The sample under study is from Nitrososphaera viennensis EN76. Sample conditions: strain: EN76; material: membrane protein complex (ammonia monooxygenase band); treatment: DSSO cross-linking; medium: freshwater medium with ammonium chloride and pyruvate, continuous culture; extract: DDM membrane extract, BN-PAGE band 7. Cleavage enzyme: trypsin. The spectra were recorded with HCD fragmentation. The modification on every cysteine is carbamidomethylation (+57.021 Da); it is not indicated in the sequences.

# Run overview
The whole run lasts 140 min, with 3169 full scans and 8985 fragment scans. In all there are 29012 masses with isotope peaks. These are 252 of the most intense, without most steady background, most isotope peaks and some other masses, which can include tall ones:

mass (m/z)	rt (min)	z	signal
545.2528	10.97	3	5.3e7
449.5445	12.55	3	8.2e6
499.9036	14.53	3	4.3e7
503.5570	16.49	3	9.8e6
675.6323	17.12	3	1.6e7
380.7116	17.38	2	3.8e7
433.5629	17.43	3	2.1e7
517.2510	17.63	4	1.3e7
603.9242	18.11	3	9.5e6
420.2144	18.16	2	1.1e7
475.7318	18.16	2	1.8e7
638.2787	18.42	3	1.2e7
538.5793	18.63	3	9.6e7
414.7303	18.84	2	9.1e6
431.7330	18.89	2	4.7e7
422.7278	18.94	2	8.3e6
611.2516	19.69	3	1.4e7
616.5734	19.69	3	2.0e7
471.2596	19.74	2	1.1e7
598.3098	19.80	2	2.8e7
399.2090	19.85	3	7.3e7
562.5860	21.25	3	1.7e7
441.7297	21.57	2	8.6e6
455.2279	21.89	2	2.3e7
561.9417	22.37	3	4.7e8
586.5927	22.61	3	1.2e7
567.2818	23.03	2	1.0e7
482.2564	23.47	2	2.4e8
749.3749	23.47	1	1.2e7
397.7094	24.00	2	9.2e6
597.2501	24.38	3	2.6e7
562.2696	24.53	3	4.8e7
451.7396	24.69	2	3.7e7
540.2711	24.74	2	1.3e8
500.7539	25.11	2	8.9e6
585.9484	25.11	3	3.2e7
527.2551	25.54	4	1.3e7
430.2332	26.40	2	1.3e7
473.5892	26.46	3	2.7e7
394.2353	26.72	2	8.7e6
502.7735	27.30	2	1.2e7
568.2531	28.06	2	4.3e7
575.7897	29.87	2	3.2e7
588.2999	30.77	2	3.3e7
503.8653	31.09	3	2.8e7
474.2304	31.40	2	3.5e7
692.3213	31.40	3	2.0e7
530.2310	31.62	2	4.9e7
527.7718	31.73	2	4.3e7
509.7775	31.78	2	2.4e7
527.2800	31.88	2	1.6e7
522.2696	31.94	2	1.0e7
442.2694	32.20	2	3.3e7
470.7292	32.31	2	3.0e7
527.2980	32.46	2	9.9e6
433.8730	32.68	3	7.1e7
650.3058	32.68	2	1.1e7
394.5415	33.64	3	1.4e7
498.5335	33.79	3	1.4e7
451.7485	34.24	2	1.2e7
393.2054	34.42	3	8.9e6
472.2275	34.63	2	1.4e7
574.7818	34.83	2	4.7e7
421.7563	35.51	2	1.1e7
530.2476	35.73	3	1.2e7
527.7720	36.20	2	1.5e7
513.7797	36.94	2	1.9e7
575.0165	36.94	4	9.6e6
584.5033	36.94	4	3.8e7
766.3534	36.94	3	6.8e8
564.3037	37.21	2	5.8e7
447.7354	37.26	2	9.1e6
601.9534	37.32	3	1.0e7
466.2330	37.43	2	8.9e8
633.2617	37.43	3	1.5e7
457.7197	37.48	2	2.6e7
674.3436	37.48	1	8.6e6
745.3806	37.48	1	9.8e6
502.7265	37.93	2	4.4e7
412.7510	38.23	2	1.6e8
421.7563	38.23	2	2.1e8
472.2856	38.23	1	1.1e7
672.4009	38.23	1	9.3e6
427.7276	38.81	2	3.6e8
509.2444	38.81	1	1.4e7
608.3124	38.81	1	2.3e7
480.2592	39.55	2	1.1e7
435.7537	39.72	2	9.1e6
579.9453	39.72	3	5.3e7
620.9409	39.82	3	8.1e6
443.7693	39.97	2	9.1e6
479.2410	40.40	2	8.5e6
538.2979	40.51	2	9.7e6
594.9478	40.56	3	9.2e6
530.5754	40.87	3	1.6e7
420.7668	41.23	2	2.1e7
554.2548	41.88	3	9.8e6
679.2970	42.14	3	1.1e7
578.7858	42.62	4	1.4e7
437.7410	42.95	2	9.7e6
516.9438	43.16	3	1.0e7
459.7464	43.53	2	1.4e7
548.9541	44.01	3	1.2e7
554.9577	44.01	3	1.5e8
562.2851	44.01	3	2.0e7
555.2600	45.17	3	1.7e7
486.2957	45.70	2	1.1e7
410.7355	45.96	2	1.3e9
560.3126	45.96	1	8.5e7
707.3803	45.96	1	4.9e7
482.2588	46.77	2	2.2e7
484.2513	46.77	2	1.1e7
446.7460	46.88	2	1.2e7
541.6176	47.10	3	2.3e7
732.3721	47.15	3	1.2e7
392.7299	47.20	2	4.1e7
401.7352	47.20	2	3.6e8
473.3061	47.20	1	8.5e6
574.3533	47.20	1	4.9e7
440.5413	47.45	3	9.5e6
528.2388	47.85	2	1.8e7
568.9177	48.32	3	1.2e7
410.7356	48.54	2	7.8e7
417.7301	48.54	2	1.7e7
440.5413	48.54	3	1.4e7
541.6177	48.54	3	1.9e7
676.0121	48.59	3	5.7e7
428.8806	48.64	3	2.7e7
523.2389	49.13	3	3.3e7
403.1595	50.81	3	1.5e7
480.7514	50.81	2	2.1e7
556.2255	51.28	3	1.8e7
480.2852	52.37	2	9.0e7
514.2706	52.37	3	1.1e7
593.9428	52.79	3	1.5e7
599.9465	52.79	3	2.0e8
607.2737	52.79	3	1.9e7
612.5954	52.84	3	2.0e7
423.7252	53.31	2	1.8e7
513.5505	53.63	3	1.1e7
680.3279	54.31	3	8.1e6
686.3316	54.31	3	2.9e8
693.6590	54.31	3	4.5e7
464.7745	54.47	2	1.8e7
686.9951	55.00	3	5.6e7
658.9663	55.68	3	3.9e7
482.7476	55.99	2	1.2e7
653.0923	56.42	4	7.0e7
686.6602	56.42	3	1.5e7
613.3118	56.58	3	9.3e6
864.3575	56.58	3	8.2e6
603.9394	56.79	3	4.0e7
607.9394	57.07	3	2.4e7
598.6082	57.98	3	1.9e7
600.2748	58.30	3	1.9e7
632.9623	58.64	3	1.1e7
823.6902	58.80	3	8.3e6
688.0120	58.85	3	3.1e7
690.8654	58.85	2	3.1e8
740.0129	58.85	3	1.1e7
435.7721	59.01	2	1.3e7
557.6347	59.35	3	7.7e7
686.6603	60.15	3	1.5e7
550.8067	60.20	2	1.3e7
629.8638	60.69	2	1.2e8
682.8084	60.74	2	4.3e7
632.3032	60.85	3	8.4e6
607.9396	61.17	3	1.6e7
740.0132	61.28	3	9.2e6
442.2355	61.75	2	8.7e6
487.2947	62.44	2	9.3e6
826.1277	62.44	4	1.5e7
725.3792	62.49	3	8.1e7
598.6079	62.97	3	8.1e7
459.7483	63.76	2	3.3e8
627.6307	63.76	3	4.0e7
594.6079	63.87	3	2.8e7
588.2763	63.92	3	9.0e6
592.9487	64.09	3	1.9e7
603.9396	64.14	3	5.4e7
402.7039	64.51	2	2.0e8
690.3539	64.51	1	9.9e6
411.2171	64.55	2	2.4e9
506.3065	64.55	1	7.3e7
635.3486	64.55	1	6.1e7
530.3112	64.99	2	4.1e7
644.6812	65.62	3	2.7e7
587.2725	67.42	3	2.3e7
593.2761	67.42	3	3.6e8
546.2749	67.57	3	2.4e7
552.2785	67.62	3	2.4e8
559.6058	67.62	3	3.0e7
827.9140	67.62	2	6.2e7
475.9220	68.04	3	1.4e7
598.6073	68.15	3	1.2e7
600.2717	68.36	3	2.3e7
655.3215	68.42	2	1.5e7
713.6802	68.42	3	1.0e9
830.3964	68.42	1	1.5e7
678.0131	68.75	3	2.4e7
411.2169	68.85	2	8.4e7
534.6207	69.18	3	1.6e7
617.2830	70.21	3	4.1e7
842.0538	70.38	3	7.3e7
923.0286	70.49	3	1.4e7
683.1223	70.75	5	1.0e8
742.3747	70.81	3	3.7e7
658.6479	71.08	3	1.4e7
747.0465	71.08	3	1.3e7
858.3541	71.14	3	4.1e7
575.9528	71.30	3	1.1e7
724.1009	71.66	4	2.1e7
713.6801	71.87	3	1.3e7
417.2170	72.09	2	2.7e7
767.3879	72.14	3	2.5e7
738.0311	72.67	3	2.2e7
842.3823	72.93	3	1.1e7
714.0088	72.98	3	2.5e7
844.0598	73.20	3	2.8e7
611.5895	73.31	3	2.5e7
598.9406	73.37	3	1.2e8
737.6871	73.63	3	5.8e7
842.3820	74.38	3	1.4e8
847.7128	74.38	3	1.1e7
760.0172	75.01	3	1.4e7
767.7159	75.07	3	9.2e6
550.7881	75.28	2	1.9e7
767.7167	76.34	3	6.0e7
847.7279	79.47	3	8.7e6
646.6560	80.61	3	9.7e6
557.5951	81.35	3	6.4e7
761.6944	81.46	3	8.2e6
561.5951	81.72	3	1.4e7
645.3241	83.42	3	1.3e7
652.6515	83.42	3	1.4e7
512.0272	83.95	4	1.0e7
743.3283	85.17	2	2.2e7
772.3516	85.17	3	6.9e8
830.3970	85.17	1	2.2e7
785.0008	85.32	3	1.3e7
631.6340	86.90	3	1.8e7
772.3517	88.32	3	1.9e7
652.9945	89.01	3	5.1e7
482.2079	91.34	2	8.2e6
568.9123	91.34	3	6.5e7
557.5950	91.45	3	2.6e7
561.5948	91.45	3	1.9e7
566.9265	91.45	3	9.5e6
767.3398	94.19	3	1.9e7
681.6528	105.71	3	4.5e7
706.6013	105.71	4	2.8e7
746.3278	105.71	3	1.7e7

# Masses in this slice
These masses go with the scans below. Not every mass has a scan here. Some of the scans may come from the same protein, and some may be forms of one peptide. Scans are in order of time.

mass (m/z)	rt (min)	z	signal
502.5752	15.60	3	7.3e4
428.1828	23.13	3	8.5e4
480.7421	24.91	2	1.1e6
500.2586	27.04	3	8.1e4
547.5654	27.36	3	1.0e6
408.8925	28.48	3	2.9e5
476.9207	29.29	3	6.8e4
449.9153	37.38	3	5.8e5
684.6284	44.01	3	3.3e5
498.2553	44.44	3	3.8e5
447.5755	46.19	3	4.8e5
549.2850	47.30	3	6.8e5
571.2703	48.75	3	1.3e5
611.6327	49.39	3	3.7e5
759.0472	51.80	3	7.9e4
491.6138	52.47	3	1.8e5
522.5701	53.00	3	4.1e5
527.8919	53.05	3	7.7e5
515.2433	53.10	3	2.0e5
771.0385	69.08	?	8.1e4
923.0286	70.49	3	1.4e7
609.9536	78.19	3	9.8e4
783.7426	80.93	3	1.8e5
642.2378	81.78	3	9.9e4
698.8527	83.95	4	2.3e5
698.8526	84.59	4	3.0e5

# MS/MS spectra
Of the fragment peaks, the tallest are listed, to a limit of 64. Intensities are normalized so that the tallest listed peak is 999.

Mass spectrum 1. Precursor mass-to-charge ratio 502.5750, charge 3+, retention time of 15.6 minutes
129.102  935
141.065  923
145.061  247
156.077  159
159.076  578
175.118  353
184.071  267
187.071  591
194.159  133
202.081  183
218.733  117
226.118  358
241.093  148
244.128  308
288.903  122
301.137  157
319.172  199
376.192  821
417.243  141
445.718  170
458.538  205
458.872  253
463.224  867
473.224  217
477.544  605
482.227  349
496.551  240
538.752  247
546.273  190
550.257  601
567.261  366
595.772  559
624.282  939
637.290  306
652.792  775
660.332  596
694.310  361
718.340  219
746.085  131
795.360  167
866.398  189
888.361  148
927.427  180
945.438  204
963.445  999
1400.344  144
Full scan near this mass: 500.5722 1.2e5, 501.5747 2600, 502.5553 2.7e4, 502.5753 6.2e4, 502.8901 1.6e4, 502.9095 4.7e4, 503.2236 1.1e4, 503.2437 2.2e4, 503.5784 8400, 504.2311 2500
Top hit: ADLDKPATGSSSGGSR (confident, 99%)
Interpreted peaks: 175.12 [y1 +R], 319.17 [y3 +GS], 376.19 [y4 +G], 463.22 [y5 +S], 550.26 [y6 +S], 637.29 [y7 +S], 694.31 [y8 +G], 795.36 [y9 +T], 866.40 [y10 +A], 963.45 [y11 +P], 482.23 [y11²⁺], 546.27 [y12²⁺ +K], 660.33 [y14²⁺ +LD], 187.07 [b2 +AD], 945.44 [y11-H2O], 473.22 [y11-H2O²⁺], 159.08 [a2], 145.06 [int GS], 184.07 [int SGG-H2O], 202.08 [int SGG], 244.13 [int DK]

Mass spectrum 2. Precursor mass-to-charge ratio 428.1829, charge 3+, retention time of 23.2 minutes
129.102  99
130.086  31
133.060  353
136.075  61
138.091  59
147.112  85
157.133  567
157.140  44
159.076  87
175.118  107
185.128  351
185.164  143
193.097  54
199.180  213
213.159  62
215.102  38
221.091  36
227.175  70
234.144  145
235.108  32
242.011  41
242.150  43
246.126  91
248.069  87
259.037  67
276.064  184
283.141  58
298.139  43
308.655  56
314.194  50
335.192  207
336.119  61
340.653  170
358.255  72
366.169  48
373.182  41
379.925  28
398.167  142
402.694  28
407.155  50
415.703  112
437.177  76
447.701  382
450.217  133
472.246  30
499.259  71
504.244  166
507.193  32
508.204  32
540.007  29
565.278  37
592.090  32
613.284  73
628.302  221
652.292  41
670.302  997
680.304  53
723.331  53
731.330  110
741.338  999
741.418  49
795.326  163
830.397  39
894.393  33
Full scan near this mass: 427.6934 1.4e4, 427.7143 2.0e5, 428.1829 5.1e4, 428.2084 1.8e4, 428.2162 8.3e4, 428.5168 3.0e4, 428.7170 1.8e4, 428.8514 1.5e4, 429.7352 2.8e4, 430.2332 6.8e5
Top hit: DCIVDDKM[+15.9949]DR (confident, 99%)
Interpreted peaks: 175.12 [y1 +R], 437.18 [y3 +M[+15.9949]D], 565.28 [y4 +K], 283.14 [y4²⁺], 680.30 [y5 +D], 340.65 [y5²⁺], 795.33 [y6 +D], 398.17 [y6²⁺], 894.39 [y7 +V], 447.70 [y7²⁺], 504.24 [y8²⁺ +I], 276.06 [b2 +DC], 373.18 [y3-CH4SO], 308.66 [y5-CH4SO²⁺], 731.33 [y6-CH4SO], 366.17 [y6-CH4SO²⁺], 830.40 [y7-CH4SO], 415.70 [y7-CH4SO²⁺], 472.25 [y8-CH4SO²⁺], 248.07 [a2]

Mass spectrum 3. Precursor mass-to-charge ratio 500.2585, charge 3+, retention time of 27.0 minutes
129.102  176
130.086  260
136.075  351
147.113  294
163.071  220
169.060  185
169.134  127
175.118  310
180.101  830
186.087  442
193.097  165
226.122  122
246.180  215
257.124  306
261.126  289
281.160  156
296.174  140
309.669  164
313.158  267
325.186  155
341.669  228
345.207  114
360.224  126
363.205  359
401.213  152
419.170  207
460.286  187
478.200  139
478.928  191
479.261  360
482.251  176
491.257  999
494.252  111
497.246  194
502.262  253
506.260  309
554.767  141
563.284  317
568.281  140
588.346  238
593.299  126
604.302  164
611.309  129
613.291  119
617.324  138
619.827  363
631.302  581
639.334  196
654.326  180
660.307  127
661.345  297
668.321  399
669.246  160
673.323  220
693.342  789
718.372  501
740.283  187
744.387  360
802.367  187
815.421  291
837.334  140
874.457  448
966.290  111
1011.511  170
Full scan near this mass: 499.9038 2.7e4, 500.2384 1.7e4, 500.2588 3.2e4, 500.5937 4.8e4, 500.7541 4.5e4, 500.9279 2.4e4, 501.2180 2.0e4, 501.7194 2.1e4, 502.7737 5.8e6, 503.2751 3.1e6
Top hit: IM[+15.9949]INHGVTEQNVK (confident, 99%)
Interpreted peaks: 147.11 [y1 +K], 246.18 [y2 +V], 360.22 [y3 +N], 617.32 [y5 +EQ], 718.37 [y6 +T], 874.46 [y8 +GV], 506.26 [y9²⁺ +H], 563.28 [y10²⁺ +N], 619.83 [y11²⁺ +I], 693.34 [y12²⁺ +M[+15.9949]], 261.13 [b2 +IM[+15.9949]], 313.16 [b5²⁺ +INH], 341.67 [b6²⁺ +G], 129.10 [y1-H2O], 130.09 [y1-NH3], 554.77 [y10-NH3²⁺], 611.31 [y11-NH3²⁺], 661.35 [y12-CH4SO²⁺], 497.25 [b9-H2O²⁺], 668.32 [b12-NH3²⁺], 478.93 [parent-CH4SO³⁺], 494.25 [parent-H2O³⁺]

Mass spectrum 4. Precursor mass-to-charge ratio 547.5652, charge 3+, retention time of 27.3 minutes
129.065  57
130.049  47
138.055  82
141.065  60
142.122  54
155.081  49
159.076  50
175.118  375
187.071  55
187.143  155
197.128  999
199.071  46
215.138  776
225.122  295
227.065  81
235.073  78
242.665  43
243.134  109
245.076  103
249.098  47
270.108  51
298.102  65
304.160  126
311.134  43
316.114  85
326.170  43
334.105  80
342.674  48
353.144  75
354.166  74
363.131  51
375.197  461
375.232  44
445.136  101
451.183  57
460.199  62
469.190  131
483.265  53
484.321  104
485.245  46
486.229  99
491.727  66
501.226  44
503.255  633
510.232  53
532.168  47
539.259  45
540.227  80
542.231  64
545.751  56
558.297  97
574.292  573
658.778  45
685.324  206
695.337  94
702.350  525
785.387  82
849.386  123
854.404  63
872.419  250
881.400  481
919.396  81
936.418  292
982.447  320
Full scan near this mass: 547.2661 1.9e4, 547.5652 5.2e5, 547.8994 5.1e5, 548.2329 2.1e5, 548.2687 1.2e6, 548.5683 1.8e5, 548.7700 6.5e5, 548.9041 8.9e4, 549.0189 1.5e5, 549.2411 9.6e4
Top hit: ELEDAM[+15.9949]SM[+15.9949]QAQAER (confident, 99%)
Interpreted peaks: 175.12 [y1 +R], 304.16 [y2 +E], 375.20 [y3 +A], 503.26 [y4 +Q], 574.29 [y5 +A], 702.35 [y6 +Q], 849.39 [y7 +M[+15.9949]], 936.42 [y8 +S], 542.23 [y9²⁺ +M[+15.9949]], 243.13 [b2 +EL], 485.25 [y4-H2O], 486.23 [y4-NH3], 685.32 [y6-NH3], 342.67 [y6-H2O²⁺], 785.39 [y7-CH4SO], 872.42 [y8-CH4SO], 919.40 [y8-NH3], 460.20 [y8-NH3²⁺], 510.23 [y9-CH4SO²⁺], 225.12 [b2-H2O], 354.17 [b3-H2O], 469.19 [b4-H2O], 540.23 [b5-H2O], 215.14 [a2], 159.08 [int DA-CO], 187.07 [int DA], 227.07 [int ED-H2O], 235.07 [int M[+15.9949]S], 245.08 [int ED], 298.10 [int EDA-H2O], 316.11 [int EDA], 334.11 [int DAM[+15.9949]], 363.13 [int SM[+15.9949]Q]

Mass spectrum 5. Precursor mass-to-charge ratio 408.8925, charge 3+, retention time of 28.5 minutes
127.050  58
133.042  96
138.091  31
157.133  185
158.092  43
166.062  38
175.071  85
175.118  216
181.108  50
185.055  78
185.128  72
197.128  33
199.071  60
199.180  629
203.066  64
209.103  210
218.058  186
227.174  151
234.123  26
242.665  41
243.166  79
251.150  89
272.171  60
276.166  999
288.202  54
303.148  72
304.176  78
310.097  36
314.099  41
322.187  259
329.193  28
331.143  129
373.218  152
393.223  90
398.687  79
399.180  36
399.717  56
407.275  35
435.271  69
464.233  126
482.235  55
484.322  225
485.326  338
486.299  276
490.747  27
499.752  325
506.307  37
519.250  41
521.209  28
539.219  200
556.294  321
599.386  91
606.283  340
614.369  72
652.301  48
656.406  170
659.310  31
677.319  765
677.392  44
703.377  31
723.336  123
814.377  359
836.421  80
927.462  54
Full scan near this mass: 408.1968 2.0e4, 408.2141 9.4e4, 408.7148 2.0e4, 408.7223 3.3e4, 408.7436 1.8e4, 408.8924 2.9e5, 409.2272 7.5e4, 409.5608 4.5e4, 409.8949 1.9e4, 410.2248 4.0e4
Top hit: LLAIHASQDTR (confident, 99%)
Interpreted peaks: 175.12 [y1 +R], 276.17 [y2 +T], 519.25 [y4 +QD], 606.28 [y5 +S], 677.32 [y6 +A], 814.38 [y7 +H], 927.46 [y8 +I], 464.23 [y8²⁺], 499.75 [y9²⁺ +A], 556.29 [y10²⁺ +L], 227.17 [b2 +LL], 158.09 [y1-NH3], 659.31 [y6-H2O], 398.69 [y7-H2O²⁺], 399.18 [y7-NH3²⁺], 490.75 [y9-H2O²⁺], 199.18 [a2], 157.13 [int LA-CO], 181.11 [int HA-CO], 185.13 [int LA], 209.10 [int HA], 251.15 [int IH], 322.19 [int AIH], 393.22 [int AIHA], 435.27 [int LAIH]

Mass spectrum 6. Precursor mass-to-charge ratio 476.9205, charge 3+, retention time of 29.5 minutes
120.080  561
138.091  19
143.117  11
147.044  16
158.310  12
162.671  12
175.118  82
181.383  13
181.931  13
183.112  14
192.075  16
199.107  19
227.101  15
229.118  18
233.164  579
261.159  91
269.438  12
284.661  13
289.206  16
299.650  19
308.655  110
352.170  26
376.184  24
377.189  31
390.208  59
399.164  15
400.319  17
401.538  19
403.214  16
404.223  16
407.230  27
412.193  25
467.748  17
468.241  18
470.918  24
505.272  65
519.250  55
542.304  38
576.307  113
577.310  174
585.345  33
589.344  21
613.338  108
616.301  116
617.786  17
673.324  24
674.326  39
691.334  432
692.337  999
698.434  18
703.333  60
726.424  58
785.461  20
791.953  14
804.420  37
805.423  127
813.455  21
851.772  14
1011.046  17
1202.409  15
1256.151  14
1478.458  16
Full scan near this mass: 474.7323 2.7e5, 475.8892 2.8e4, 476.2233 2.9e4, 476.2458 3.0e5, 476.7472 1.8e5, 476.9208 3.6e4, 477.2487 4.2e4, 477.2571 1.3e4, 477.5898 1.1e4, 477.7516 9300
Top hit: RNLGTAISPESAGR (confident, 99%)
Interpreted peaks: 175.12 [y1 +R], 390.21 [y4 +SAG], 519.25 [y5 +E], 616.30 [y6 +P], 308.66 [y6²⁺], 703.33 [y7 +S], 352.17 [y7²⁺], 542.30 [b5], 613.34 [b6 +A], 726.42 [b7 +I], 813.46 [b8 +S], 407.23 [b8²⁺], 299.65 [y6-H2O²⁺], 585.35 [a6], 785.46 [a8], 470.92 [parent-H2O³⁺]

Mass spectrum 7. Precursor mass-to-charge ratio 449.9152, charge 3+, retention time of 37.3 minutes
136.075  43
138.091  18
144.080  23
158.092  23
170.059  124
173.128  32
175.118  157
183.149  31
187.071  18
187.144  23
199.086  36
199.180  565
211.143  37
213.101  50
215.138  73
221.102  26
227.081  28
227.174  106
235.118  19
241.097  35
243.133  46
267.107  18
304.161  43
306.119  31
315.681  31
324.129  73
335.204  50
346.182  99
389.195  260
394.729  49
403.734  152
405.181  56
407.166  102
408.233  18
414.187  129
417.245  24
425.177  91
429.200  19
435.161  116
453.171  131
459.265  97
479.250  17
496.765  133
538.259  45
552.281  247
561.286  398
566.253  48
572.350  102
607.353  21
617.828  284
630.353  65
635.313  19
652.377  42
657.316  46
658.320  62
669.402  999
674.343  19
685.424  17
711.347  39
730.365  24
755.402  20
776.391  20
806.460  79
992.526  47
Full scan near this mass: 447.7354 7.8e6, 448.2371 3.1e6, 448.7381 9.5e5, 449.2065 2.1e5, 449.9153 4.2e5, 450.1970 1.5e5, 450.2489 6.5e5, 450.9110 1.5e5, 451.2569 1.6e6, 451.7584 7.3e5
Top hit: IIEGEHPLLGNR (confident, 99%)
Interpreted peaks: 175.12 [y1 +R], 346.18 [y3 +GN], 459.27 [y4 +L], 572.35 [y5 +L], 669.40 [y6 +P], 335.20 [y6²⁺], 806.46 [y7 +H], 403.73 [y7²⁺], 992.53 [y9 +GE], 496.77 [y9²⁺], 561.29 [y10²⁺ +E], 617.83 [y11²⁺ +I], 227.17 [b2 +II], 776.39 [b7], 158.09 [y1-NH3], 652.38 [y6-NH3], 552.28 [y10-H2O²⁺], 199.18 [a2], 183.15 [int PL-CO], 187.07 [int EG], 211.14 [int PL], 215.14 [int IE-CO], 235.12 [int HP], 243.13 [int IE], 267.11 [int EH], 306.12 [int GEH-H2O], 324.13 [int GEH], 429.20 [int IEGE], 453.17 [int EGEH]

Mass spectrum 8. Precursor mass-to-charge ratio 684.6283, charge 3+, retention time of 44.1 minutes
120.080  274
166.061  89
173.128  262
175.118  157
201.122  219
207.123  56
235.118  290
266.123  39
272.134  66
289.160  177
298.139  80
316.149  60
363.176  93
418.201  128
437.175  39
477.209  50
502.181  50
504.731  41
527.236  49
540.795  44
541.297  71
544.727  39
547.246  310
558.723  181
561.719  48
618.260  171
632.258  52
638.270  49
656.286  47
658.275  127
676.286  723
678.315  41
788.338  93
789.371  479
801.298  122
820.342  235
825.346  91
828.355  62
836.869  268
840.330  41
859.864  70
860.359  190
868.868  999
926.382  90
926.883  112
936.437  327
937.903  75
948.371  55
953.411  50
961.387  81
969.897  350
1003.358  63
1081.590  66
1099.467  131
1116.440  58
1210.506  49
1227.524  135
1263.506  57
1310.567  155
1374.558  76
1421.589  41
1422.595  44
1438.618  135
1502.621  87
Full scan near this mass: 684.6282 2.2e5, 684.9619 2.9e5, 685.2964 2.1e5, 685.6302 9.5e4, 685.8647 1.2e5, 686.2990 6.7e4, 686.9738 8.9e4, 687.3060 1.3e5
Top hit: ISDPHQM[+15.9949]QM[+31.9898]FLEEENR (probable, 90%)
Interpreted peaks: 175.12 [y1 +R], 289.16 [y2 +N], 418.20 [y3 +E], 547.25 [y4 +E], 676.29 [y5 +E], 789.37 [y6 +L], 936.44 [y7 +F], 1099.47 [y8 +M[+31.9898]], 1227.52 [y9 +Q], 1374.56 [y10 +M[+15.9949]], 1502.62 [y11 +Q], 820.34 [y12²⁺ +H], 868.87 [y13²⁺ +P], 926.38 [y14²⁺ +D], 969.90 [y15²⁺ +S], 201.12 [b2 +IS], 316.15 [b3 +D], 678.32 [b6 +PHQ], 825.35 [b7 +M[+15.9949]], 953.41 [b8 +Q], 477.21 [b8²⁺], 1116.44 [b9 +M[+31.9898]], 558.72 [b9²⁺], 1263.51 [b10 +F], 632.26 [b10²⁺], 272.13 [y2-NH3], 658.28 [y5-H2O], 1210.51 [y9-NH3], 1310.57 [y10-CH4SO], 1438.62 [y11-CH4SO], 788.34 [y12-CH4SO²⁺], 836.87 [y13-CH4SO²⁺], 859.86 [y13-H2O²⁺], 860.36 [y13-NH3²⁺], 937.90 [y15-CH4SO²⁺], 961.39 [y15-NH3²⁺], 298.14 [b3-H2O], 173.13 [a2], 207.12 [int PH-CO], 235.12 [int PH], 266.12 [int HQ], 363.18 [int PHQ], 437.18 [int SDPH], 638.27 [int PHQM[+15.9949]Q], 801.30 [int PHQM[+15.9949]QM[+31.9898]], 120.08 [immonium F], 926.88 [y14²⁺ M+1]

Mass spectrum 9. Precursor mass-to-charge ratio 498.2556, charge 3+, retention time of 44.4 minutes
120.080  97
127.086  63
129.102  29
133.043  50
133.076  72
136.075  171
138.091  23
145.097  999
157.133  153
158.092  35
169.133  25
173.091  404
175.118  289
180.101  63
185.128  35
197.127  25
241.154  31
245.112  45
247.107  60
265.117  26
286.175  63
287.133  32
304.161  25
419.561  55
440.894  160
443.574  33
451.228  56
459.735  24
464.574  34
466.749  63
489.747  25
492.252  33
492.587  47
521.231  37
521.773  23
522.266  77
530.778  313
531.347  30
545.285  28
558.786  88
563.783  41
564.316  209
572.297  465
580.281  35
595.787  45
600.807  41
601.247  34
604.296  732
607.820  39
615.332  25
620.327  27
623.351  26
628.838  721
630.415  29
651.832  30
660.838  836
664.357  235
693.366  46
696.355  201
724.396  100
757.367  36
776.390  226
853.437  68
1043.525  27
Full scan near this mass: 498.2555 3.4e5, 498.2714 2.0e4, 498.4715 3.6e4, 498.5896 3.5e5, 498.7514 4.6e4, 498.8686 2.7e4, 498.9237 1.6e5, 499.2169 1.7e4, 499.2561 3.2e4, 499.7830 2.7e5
Top hit: TAIM[+15.9949]QRPDLFER (confident, 99%)
Interpreted peaks: 175.12 [y1 +R], 304.16 [y2 +E], 451.23 [y3 +F], 564.32 [y4 +L], 776.39 [y6 +PD], 466.75 [y7²⁺ +R], 530.78 [y8²⁺ +Q], 604.30 [y9²⁺ +M[+15.9949]], 660.84 [y10²⁺ +I], 440.89 [y10³⁺], 696.36 [y11²⁺ +A], 464.57 [y11³⁺], 173.09 [b2 +TA], 286.18 [b3 +I], 521.77 [b9²⁺], 158.09 [y1-NH3], 287.13 [y2-NH3], 1043.53 [y8-NH3], 522.27 [y8-NH3²⁺], 572.30 [y9-CH4SO²⁺], 595.79 [y9-NH3²⁺], 628.84 [y10-CH4SO²⁺], 651.83 [y10-H2O²⁺], 664.36 [y11-CH4SO²⁺], 145.10 [a2], 492.25 [parent-H2O³⁺], 157.13 [int AI-CO], 185.13 [int AI], 545.29 [int IM[+15.9949]QR], 120.08 [immonium F], 492.59 [parent-H2O³⁺ M+1]

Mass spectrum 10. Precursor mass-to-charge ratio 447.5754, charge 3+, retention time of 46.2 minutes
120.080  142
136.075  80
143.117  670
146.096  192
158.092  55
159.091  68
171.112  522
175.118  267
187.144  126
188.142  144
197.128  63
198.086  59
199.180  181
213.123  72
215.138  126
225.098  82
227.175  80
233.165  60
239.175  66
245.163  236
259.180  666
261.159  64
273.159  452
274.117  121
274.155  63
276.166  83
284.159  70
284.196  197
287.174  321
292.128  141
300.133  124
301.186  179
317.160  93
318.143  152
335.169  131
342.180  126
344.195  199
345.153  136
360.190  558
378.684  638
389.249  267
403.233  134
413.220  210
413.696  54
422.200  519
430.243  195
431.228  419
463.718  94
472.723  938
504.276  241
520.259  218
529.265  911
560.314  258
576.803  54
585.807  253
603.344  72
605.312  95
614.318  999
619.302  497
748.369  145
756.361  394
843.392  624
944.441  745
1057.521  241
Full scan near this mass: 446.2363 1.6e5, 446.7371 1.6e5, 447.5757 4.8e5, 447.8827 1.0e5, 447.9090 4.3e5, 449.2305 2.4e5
Top hit: LGILTSHDDITR (confident, 99%)
Interpreted peaks: 175.12 [y1 +R], 276.17 [y2 +T], 389.25 [y3 +I], 504.28 [y4 +D], 619.30 [y5 +D], 756.36 [y6 +H], 378.68 [y6²⁺], 843.39 [y7 +S], 422.20 [y7²⁺], 944.44 [y8 +T], 472.72 [y8²⁺], 1057.52 [y9 +L], 529.27 [y9²⁺], 585.81 [y10²⁺ +I], 614.32 [y11²⁺ +G], 171.11 [b2 +LG], 284.20 [b3 +I], 158.09 [y1-NH3], 463.72 [y8-H2O²⁺], 520.26 [y9-H2O²⁺], 576.80 [y10-H2O²⁺], 605.31 [y11-H2O²⁺], 143.12 [a2], 187.14 [int LT-CO], 197.13 [int LT-H2O], 199.18 [int IL-CO], 215.14 [int LT], 225.10 [int SH], 227.18 [int IL]

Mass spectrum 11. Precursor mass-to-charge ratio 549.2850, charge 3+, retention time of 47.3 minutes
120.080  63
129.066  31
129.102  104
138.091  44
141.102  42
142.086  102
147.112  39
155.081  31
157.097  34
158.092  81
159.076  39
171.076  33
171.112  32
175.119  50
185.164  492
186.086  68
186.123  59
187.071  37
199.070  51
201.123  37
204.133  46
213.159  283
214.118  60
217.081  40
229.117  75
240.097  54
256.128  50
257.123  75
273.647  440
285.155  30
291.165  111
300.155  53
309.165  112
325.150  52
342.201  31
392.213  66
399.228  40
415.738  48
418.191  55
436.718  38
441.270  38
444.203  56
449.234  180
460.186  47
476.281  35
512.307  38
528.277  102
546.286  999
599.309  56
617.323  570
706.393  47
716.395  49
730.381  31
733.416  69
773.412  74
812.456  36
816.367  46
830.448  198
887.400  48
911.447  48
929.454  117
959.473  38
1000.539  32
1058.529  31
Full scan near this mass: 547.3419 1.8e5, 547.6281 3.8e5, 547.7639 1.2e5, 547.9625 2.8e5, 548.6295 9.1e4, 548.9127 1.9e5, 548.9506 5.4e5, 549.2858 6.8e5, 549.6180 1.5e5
Top hit: VILDASSEGGVAPGTSGK picked at isotope +1 (confident, 99%)
Interpreted peaks: 147.11 [y1 +K], 204.13 [y2 +G], 291.17 [y3 +S], 392.21 [y4 +T], 449.23 [y5 +G], 546.29 [y6 +P], 273.65 [y6²⁺], 617.32 [y7 +A], 309.17 [y7²⁺], 716.40 [y8 +V], 773.41 [y9 +G], 959.47 [y11 +EG], 213.16 [b2 +VI], 441.27 [b4 +LD], 512.31 [b5 +A], 929.45 [b10], 129.10 [y1-H2O], 186.12 [y2-H2O], 528.28 [y6-H2O], 599.31 [y7-H2O], 911.45 [b10-H2O], 185.16 [a2], 155.08 [int PG], 157.10 [int GV], 159.08 [int AS], 171.11 [int VA], 187.07 [int DA], 199.07 [int SE-H2O], 201.12 [int LD-CO], 214.12 [int GGV], 217.08 [int SE], 229.12 [int LD], 256.13 [int PGT], 285.16 [int GGVA], 300.16 [int LDA], 342.20 [int ILD]

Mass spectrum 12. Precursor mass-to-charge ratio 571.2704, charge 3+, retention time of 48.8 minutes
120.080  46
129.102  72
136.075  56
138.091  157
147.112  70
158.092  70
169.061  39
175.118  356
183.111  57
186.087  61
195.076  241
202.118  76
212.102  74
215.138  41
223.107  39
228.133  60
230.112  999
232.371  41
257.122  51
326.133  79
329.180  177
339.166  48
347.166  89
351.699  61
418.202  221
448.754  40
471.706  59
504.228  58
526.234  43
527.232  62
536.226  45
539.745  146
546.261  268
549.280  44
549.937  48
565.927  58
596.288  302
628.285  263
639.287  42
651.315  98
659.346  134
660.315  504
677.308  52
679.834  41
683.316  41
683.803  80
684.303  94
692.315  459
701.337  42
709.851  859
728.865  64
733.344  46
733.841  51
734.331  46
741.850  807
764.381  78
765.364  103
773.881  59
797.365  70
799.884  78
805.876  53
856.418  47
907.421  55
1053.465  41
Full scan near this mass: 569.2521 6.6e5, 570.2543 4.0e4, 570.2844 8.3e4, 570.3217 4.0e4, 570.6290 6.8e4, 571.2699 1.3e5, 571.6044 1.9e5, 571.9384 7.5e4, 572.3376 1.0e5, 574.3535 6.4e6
Top hit: TQVQLAENM[+15.9949]LQAGDR plus a sodium ion in place of a proton (+21.982 Da), site not determined (probable, 90%)
Interpreted peaks: 175.12 [y1 +R], 347.17 [y3 +GD], 418.20 [y4 +A], 546.26 [y5 +Q], 659.35 [y6 +L], 536.23 [y9²⁺ +E[+21.9819]NM[+15.9949]], 628.29 [y11²⁺ +LA], 692.32 [y12²⁺ +Q], 741.85 [y13²⁺ +V], 805.88 [y14²⁺ +Q], 230.11 [b2 +TQ], 329.18 [b3 +V], 1053.47 [b9], 158.09 [y1-NH3], 856.42 [y8-CH4SO], 504.23 [y9-CH4SO²⁺], 596.29 [y11-CH4SO²⁺], 660.32 [y12-CH4SO²⁺], 683.32 [y12-H2O²⁺], 683.80 [y12-NH3²⁺], 709.85 [y13-CH4SO²⁺], 773.88 [y14-CH4SO²⁺], 797.37 [y14-NH3²⁺], 212.10 [b2-H2O], 202.12 [a2], 549.94 [parent-CH4SO³⁺], 228.13 [int QV], 257.12 [int QAG], 684.30 [y12-NH3²⁺ M+1]

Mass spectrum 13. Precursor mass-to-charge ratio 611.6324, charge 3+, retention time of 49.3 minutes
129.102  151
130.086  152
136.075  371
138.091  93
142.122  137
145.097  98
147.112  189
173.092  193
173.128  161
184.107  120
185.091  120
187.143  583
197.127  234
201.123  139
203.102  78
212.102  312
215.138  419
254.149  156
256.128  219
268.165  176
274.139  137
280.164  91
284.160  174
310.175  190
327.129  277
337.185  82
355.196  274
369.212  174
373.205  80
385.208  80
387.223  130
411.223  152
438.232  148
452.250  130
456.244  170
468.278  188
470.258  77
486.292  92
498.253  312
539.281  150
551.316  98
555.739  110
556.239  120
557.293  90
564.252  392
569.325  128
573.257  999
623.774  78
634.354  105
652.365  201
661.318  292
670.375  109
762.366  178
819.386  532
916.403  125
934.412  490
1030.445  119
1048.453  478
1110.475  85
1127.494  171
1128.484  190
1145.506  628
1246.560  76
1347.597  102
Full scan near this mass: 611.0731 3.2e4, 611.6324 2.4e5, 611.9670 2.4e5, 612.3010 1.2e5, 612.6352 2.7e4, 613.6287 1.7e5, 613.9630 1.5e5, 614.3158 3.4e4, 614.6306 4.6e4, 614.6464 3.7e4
Top hit: ITATVTTPNDGTYSTYK (confident, 99%)
Interpreted peaks: 147.11 [y1 +K], 310.18 [y2 +Y], 411.22 [y3 +T], 498.25 [y4 +S], 661.32 [y5 +Y], 762.37 [y6 +T], 819.39 [y7 +G], 934.41 [y8 +D], 1048.45 [y9 +N], 1145.51 [y10 +P], 573.26 [y10²⁺], 1246.56 [y11 +T], 623.77 [y11²⁺], 1347.60 [y12 +T], 215.14 [b2 +IT], 387.22 [b4 +AT], 486.29 [b5 +V], 129.10 [y1-H2O], 130.09 [y1-NH3], 916.40 [y8-H2O], 1030.45 [y9-H2O], 1127.49 [y10-H2O], 1128.48 [y10-NH3], 564.25 [y10-H2O²⁺], 197.13 [b2-H2O], 268.17 [b3-H2O], 369.21 [b4-H2O], 468.28 [b5-H2O], 569.33 [b6-H2O], 670.38 [b7-H2O], 187.14 [a2], 145.10 [int TA-CO], 173.09 [int TA], 173.13 [int TV-CO], 184.11 [int PN-CO], 185.09 [int TT-H2O], 201.12 [int TV], 203.10 [int TT], 212.10 [int PN], 256.13 [int TAT-H2O], 274.14 [int TAT], 327.13 [int PND], 373.21 [int TATV], 136.08 [immonium Y]

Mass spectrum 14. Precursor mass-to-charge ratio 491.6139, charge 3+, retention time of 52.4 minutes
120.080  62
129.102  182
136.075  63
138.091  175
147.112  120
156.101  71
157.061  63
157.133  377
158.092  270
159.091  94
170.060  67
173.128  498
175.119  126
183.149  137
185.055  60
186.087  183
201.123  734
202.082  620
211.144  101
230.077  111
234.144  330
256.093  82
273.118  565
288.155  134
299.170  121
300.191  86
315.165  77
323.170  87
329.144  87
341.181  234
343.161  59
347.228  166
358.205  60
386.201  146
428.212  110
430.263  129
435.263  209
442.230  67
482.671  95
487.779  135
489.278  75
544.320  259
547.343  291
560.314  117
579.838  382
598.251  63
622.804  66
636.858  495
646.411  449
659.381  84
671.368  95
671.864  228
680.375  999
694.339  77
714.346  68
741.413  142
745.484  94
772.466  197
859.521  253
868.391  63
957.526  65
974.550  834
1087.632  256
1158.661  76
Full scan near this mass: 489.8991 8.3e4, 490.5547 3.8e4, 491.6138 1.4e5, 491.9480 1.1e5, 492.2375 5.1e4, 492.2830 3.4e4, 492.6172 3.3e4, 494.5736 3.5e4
Top hit: unassigned

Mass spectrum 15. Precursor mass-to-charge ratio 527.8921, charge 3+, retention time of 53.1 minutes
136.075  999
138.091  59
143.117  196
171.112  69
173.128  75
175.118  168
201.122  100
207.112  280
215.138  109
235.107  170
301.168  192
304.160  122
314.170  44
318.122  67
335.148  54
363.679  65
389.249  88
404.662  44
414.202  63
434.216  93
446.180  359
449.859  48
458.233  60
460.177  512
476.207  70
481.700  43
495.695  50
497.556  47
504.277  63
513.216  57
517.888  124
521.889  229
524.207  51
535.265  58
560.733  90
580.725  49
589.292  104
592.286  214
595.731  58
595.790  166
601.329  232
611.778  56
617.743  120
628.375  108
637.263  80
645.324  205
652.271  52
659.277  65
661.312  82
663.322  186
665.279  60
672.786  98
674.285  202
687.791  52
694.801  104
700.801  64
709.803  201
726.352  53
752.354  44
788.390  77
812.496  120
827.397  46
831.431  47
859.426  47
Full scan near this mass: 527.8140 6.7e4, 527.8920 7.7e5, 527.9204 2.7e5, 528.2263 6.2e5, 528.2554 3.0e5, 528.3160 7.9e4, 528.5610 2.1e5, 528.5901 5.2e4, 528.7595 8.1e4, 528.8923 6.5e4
Top hit: YALYGSPEAGTVCR with a calcium ion in place of two protons (+37.947 Da); the site is not settled (probable, 90%)
Interpreted peaks: 175.12 [y1 +R], 335.15 [y2 +C], 434.22 [y3 +V], 535.27 [y4 +T], 592.29 [y5 +G], 663.32 [y6 +A], 617.74 [y11²⁺], 674.29 [y12²⁺ +L], 449.86 [y12³⁺], 709.80 [y13²⁺ +A], 235.11 [b2 +YA], 752.35 [b7], 318.12 [y2-NH3], 665.28 [y12-H2O²⁺], 700.80 [y13-H2O²⁺], 207.11 [a2], 521.89 [parent-H2O³⁺], 173.13 [int TV-CO], 201.12 [int TV], 136.08 [immonium Y]

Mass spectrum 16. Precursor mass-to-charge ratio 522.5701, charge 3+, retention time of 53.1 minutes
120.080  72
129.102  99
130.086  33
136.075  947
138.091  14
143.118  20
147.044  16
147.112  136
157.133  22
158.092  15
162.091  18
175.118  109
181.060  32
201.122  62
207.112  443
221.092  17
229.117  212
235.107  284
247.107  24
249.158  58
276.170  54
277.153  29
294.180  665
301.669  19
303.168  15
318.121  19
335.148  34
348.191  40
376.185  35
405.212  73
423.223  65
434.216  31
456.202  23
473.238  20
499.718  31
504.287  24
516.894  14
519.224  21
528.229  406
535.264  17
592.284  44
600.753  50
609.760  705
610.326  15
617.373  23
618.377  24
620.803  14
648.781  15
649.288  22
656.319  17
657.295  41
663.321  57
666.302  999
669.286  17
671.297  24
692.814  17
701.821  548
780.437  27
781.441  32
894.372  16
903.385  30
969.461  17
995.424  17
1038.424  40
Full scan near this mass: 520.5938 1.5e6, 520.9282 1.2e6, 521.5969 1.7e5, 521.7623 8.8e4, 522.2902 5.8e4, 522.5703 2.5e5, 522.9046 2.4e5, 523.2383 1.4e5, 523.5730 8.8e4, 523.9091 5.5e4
Compared with scan 15, the neutral mass is about 15.97 Da lighter. Shared peaks include that scan's b2, y1, y2, y3, y4, y5 and y6. Moved by the same mass, divided by the ion's charge: scan 15's y11²⁺ to 609.76, y12²⁺ to 666.30, y13²⁺ to 701.82.
Top hit: YALYGSPEAGTVCR plus a sodium ion in place of a proton (+21.982 Da), site not determined (probable, 90%)
Interpreted peaks: 175.12 [y1 +R], 335.15 [y2 +C], 434.22 [y3 +V], 535.26 [y4 +T], 592.28 [y5 +G], 663.32 [y6 +A], 456.20 [y8²⁺ +PE[+21.9819]], 499.72 [y9²⁺ +S], 528.23 [y10²⁺ +G], 609.76 [y11²⁺ +Y], 666.30 [y12²⁺ +L], 701.82 [y13²⁺ +A], 235.11 [b2 +YA], 348.19 [b3 +L], 903.39 [b8], 158.09 [y1-NH3], 318.12 [y2-NH3], 894.37 [y8-NH3], 1038.42 [y10-NH3], 519.22 [y10-H2O²⁺], 600.75 [y11-H2O²⁺], 657.30 [y12-H2O²⁺], 692.81 [y13-H2O²⁺], 207.11 [a2], 516.89 [parent-NH3³⁺], 201.12 [int TV], 221.09 [int YG], 249.16 [int LY-CO], 277.15 [int LY], 405.21 [int ALYG], 136.08 [immonium Y]

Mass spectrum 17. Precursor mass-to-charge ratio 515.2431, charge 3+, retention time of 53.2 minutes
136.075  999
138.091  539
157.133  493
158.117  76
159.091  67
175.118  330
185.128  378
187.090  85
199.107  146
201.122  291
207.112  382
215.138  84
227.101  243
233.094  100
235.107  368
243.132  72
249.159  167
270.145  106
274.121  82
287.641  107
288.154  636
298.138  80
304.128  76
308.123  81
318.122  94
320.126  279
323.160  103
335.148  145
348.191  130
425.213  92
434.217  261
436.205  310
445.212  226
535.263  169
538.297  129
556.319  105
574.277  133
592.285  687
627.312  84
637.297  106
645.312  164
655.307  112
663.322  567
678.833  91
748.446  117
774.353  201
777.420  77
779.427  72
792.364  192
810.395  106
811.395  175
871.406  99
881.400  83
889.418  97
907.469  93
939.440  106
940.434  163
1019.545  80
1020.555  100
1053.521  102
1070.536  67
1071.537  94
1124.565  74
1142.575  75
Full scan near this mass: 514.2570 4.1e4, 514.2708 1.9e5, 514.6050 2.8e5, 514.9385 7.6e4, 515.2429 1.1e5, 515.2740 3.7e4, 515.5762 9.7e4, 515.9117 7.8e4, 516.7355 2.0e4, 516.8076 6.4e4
Compared with scan 16, the neutral mass is about 21.98 Da lighter. Recurring here: that scan's b2, b3, y1, y2, y3, y4, y5 and y6. Moved by the same mass, divided by the ion's charge: scan 16's b8 to 881.40, y8²⁺ to 445.21.
Top hit: YALYGSPEAGTVCR (confident, 99%)
Interpreted peaks: 175.12 [y1 +R], 335.15 [y2 +C], 434.22 [y3 +V], 535.26 [y4 +T], 592.29 [y5 +G], 663.32 [y6 +A], 792.36 [y7 +E], 889.42 [y8 +P], 445.21 [y8²⁺], 235.11 [b2 +YA], 348.19 [b3 +L], 655.31 [b6 +YGS], 881.40 [b8 +PE], 318.12 [y2-NH3], 574.28 [y5-H2O], 287.64 [y5-H2O²⁺], 645.31 [y6-H2O], 323.16 [y6-H2O²⁺], 774.35 [y7-H2O], 871.41 [y8-H2O], 436.21 [y8-H2O²⁺], 637.30 [b6-H2O], 207.11 [a2], 627.31 [a6], 157.13 [int AL-CO], 185.13 [int AL], 199.11 [int PE-CO], 201.12 [int TV], 227.10 [int PE], 298.14 [int PEA], 308.12 [int YGS], 136.08 [immonium Y]

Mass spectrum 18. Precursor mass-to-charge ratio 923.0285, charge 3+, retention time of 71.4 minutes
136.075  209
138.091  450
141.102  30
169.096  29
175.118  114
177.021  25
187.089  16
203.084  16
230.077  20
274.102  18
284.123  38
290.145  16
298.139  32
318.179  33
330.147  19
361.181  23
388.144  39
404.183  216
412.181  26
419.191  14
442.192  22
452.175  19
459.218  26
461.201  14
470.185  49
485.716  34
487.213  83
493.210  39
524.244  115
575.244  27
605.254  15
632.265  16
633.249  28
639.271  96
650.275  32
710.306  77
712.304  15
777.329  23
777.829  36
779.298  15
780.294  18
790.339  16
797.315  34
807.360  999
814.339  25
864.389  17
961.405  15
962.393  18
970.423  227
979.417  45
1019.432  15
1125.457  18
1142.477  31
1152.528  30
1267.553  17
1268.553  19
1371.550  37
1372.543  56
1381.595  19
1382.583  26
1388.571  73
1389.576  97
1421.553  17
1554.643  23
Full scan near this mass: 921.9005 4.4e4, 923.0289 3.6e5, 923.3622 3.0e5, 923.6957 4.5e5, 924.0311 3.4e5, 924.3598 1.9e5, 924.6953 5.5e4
Top hit: none found

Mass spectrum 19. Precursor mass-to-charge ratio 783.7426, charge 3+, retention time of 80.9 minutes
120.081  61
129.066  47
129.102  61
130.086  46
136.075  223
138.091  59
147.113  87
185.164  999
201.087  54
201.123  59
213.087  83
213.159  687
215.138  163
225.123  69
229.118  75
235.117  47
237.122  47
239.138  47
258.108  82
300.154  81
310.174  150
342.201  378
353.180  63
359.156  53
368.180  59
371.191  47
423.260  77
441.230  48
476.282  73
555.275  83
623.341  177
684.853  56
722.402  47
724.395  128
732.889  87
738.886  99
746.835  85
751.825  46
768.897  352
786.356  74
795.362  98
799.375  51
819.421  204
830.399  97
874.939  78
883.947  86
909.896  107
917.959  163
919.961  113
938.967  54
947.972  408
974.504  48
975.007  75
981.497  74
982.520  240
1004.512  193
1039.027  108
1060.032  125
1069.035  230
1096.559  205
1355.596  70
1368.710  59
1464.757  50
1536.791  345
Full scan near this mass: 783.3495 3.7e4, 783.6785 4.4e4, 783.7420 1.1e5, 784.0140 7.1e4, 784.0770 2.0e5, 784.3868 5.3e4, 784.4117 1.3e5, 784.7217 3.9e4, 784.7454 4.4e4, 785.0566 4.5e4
Top hit: none found

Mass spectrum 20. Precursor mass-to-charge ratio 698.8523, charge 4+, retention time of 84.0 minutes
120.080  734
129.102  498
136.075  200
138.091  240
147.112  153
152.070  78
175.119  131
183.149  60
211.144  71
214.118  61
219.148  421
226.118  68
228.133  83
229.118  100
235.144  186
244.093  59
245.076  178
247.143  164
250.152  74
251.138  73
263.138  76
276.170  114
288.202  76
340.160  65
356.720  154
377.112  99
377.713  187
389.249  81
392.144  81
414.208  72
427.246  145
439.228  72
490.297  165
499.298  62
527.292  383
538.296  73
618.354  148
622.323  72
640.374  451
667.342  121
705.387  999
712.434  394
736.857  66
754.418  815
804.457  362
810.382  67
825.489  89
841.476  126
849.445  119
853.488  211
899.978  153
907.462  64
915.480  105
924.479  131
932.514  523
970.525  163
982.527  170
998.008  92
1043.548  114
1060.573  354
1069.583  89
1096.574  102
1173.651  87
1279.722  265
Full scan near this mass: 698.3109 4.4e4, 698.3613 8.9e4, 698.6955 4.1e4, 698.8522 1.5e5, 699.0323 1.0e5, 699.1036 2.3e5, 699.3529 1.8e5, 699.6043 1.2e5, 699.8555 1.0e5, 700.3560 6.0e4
Top hit: ARDAILNVENFNDM[+15.9949]IQQVSQTTLR (confident, 99%)
Interpreted peaks: 175.12 [y1 +R], 288.20 [y2 +L], 389.25 [y3 +T], 490.30 [y4 +T], 618.35 [y5 +Q], 705.39 [y6 +S], 804.46 [y7 +V], 932.51 [y8 +Q], 1060.57 [y9 +Q], 1173.65 [y10 +I], 414.21 [b4], 527.29 [b5 +I], 640.37 [b6 +L], 754.42 [b7 +N], 377.71 [b7²⁺], 853.49 [b8 +V], 427.25 [b8²⁺], 982.53 [b9 +E], 1096.57 [b10 +N], 622.32 [b11²⁺ +F], 736.86 [b13²⁺ +ND], 810.38 [b14²⁺ +M[+15.9949]], 915.48 [y8-NH3], 1043.55 [y9-NH3], 499.30 [a5], 825.49 [a8], 214.12 [int NV], 228.13 [int LN], 229.12 [int VE], 244.09 [int EN], 377.11 [int NDM[+15.9949]], 120.08 [immonium F]

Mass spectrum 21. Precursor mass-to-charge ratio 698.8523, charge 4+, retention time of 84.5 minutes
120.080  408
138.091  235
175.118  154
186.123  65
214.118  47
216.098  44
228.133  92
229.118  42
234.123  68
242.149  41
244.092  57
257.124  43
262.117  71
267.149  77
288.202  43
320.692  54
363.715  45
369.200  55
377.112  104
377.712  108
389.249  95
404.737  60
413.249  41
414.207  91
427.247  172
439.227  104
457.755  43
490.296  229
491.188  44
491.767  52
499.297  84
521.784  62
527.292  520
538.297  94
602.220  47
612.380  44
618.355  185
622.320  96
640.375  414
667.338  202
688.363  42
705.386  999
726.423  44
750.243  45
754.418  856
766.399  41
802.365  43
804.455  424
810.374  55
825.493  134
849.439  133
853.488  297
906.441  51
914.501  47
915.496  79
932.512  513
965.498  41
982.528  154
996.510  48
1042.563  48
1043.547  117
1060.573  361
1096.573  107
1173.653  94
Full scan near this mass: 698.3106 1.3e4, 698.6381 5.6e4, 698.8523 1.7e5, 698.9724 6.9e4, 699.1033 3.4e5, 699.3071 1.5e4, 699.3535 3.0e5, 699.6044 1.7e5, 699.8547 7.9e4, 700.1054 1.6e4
The same precursor as scan 20. Shared peaks include scan 20's y3, y4, y5, y6, y7, y8, y9 and y10.
Top hit: ARDAILNVENFNDM[+15.9949]IQQVSQTTLR (confident, 99%)
Interpreted peaks: 175.12 [y1 +R], 288.20 [y2 +L], 389.25 [y3 +T], 490.30 [y4 +T], 618.36 [y5 +Q], 705.39 [y6 +S], 804.46 [y7 +V], 932.51 [y8 +Q], 1060.57 [y9 +Q], 1173.65 [y10 +I], 414.21 [b4], 527.29 [b5 +I], 640.38 [b6 +L], 320.69 [b6²⁺], 754.42 [b7 +N], 377.71 [b7²⁺], 853.49 [b8 +V], 427.25 [b8²⁺], 982.53 [b9 +E], 491.77 [b9²⁺], 1096.57 [b10 +N], 622.32 [b11²⁺ +F], 810.37 [b14²⁺ +NDM[+15.9949]], 186.12 [y3-H2O²⁺], 688.36 [y6-NH3], 914.50 [y8-H2O], 457.76 [y8-H2O²⁺], 1042.56 [y9-H2O], 1043.55 [y9-NH3], 521.78 [y9-H2O²⁺], 369.20 [b7-NH3²⁺], 965.50 [b9-NH3], 499.30 [a5], 612.38 [a6], 726.42 [a7], 825.49 [a8], 214.12 [int NV], 216.10 [int SQ], 228.13 [int LN], 229.12 [int VE], 234.12 [int NF-CO], 242.15 [int IQ], 244.09 [int EN], 257.12 [int QQ], 262.12 [int NF], 377.11 [int NDM[+15.9949]], 491.19 [int NFND], 120.08 [immonium F]

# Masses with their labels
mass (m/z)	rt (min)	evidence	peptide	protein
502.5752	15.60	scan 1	ADLDKPATGSSSGGSR	Putative iron/lead transporter (A0A060HJ83)
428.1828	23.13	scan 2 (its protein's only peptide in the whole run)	DCIVDDKM[+15.9949]DR	nusA (rests on one peptide)
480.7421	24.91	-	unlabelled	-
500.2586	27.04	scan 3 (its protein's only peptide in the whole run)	IM[+15.9949]INHGVTEQNVK	uvrD (rests on one peptide)
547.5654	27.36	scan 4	ELEDAM[+15.9949]SM[+15.9949]QAQAER	Stomatin-like protein (A0A060HG84)
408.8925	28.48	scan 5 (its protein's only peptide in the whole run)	LLAIHASQDTR	Putative dephospho-CoA kinase, CoaE (A0A060HTJ2) (rests on one peptide)
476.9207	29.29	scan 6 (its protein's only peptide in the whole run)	RNLGTAISPESAGR	cca (rests on one peptide)
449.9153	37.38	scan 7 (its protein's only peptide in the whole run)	IIEGEHPLLGNR	gltX (rests on one peptide)
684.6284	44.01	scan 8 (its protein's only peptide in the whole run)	ISDPHQM[+15.9949]QM[+31.9898]FLEEENR	ths5 (rests on one peptide)
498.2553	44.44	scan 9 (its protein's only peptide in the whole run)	TAIM[+15.9949]QRPDLFER	Nitrososphaera output domain-containing protein (A0A060HP42) (rests on one peptide)
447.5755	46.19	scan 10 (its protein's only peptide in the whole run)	LGILTSHDDITR	Glycosyltransferase subfamily 4-like N-terminal domain-containing protein (A0A060HSK7) (rests on one peptide)
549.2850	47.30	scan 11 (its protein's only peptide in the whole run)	VILDASSEGGVAPGTSGK picked at isotope +1	CARDB domain-containing protein (A0A060HUM0) (rests on one peptide)
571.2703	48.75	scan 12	TQVQLAENM[+15.9949]LQAGDR with a sodium ion in place of a proton (+21.982 Da) (unlocalised)	Putative iron/lead transporter (A0A060HJ83)
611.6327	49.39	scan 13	ITATVTTPNDGTYSTYK	Uncharacterized protein (A0A060HM90)
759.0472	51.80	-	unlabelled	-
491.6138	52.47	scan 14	unlabelled	-
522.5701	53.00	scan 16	YALYGSPEAGTVCR with a sodium ion in place of a proton (+21.982 Da) (unlocalised)	DUF432 domain-containing protein (A0A060HBN5)
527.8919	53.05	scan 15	YALYGSPEAGTVCR with a calcium ion in place of two protons (+37.947 Da); the site is not settled	DUF432 domain-containing protein (A0A060HBN5)
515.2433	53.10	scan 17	YALYGSPEAGTVCR	DUF432 domain-containing protein (A0A060HBN5)
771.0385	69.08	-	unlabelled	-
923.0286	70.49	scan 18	unlabelled	-
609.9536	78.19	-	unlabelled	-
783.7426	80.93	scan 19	unlabelled	-
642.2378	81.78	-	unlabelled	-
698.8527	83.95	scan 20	ARDAILNVENFNDM[+15.9949]IQQVSQTTLR	Stomatin-like protein (A0A060HG84)
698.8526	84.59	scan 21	ARDAILNVENFNDM[+15.9949]IQQVSQTTLR	Stomatin-like protein (A0A060HG84)

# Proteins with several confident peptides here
- Scans 1 and 12: 2 peptides of Putative iron/lead transporter (NVIE_013460, A0A060HJ83). These scans cover residues 46-60 and 762-777 of its 787 residues.
- Scans 4, 20 and 21: 2 peptides of Stomatin-like protein (NVIE_014050, A0A060HG84). These scans cover residues 136-159 and 209-222 of its 318 residues.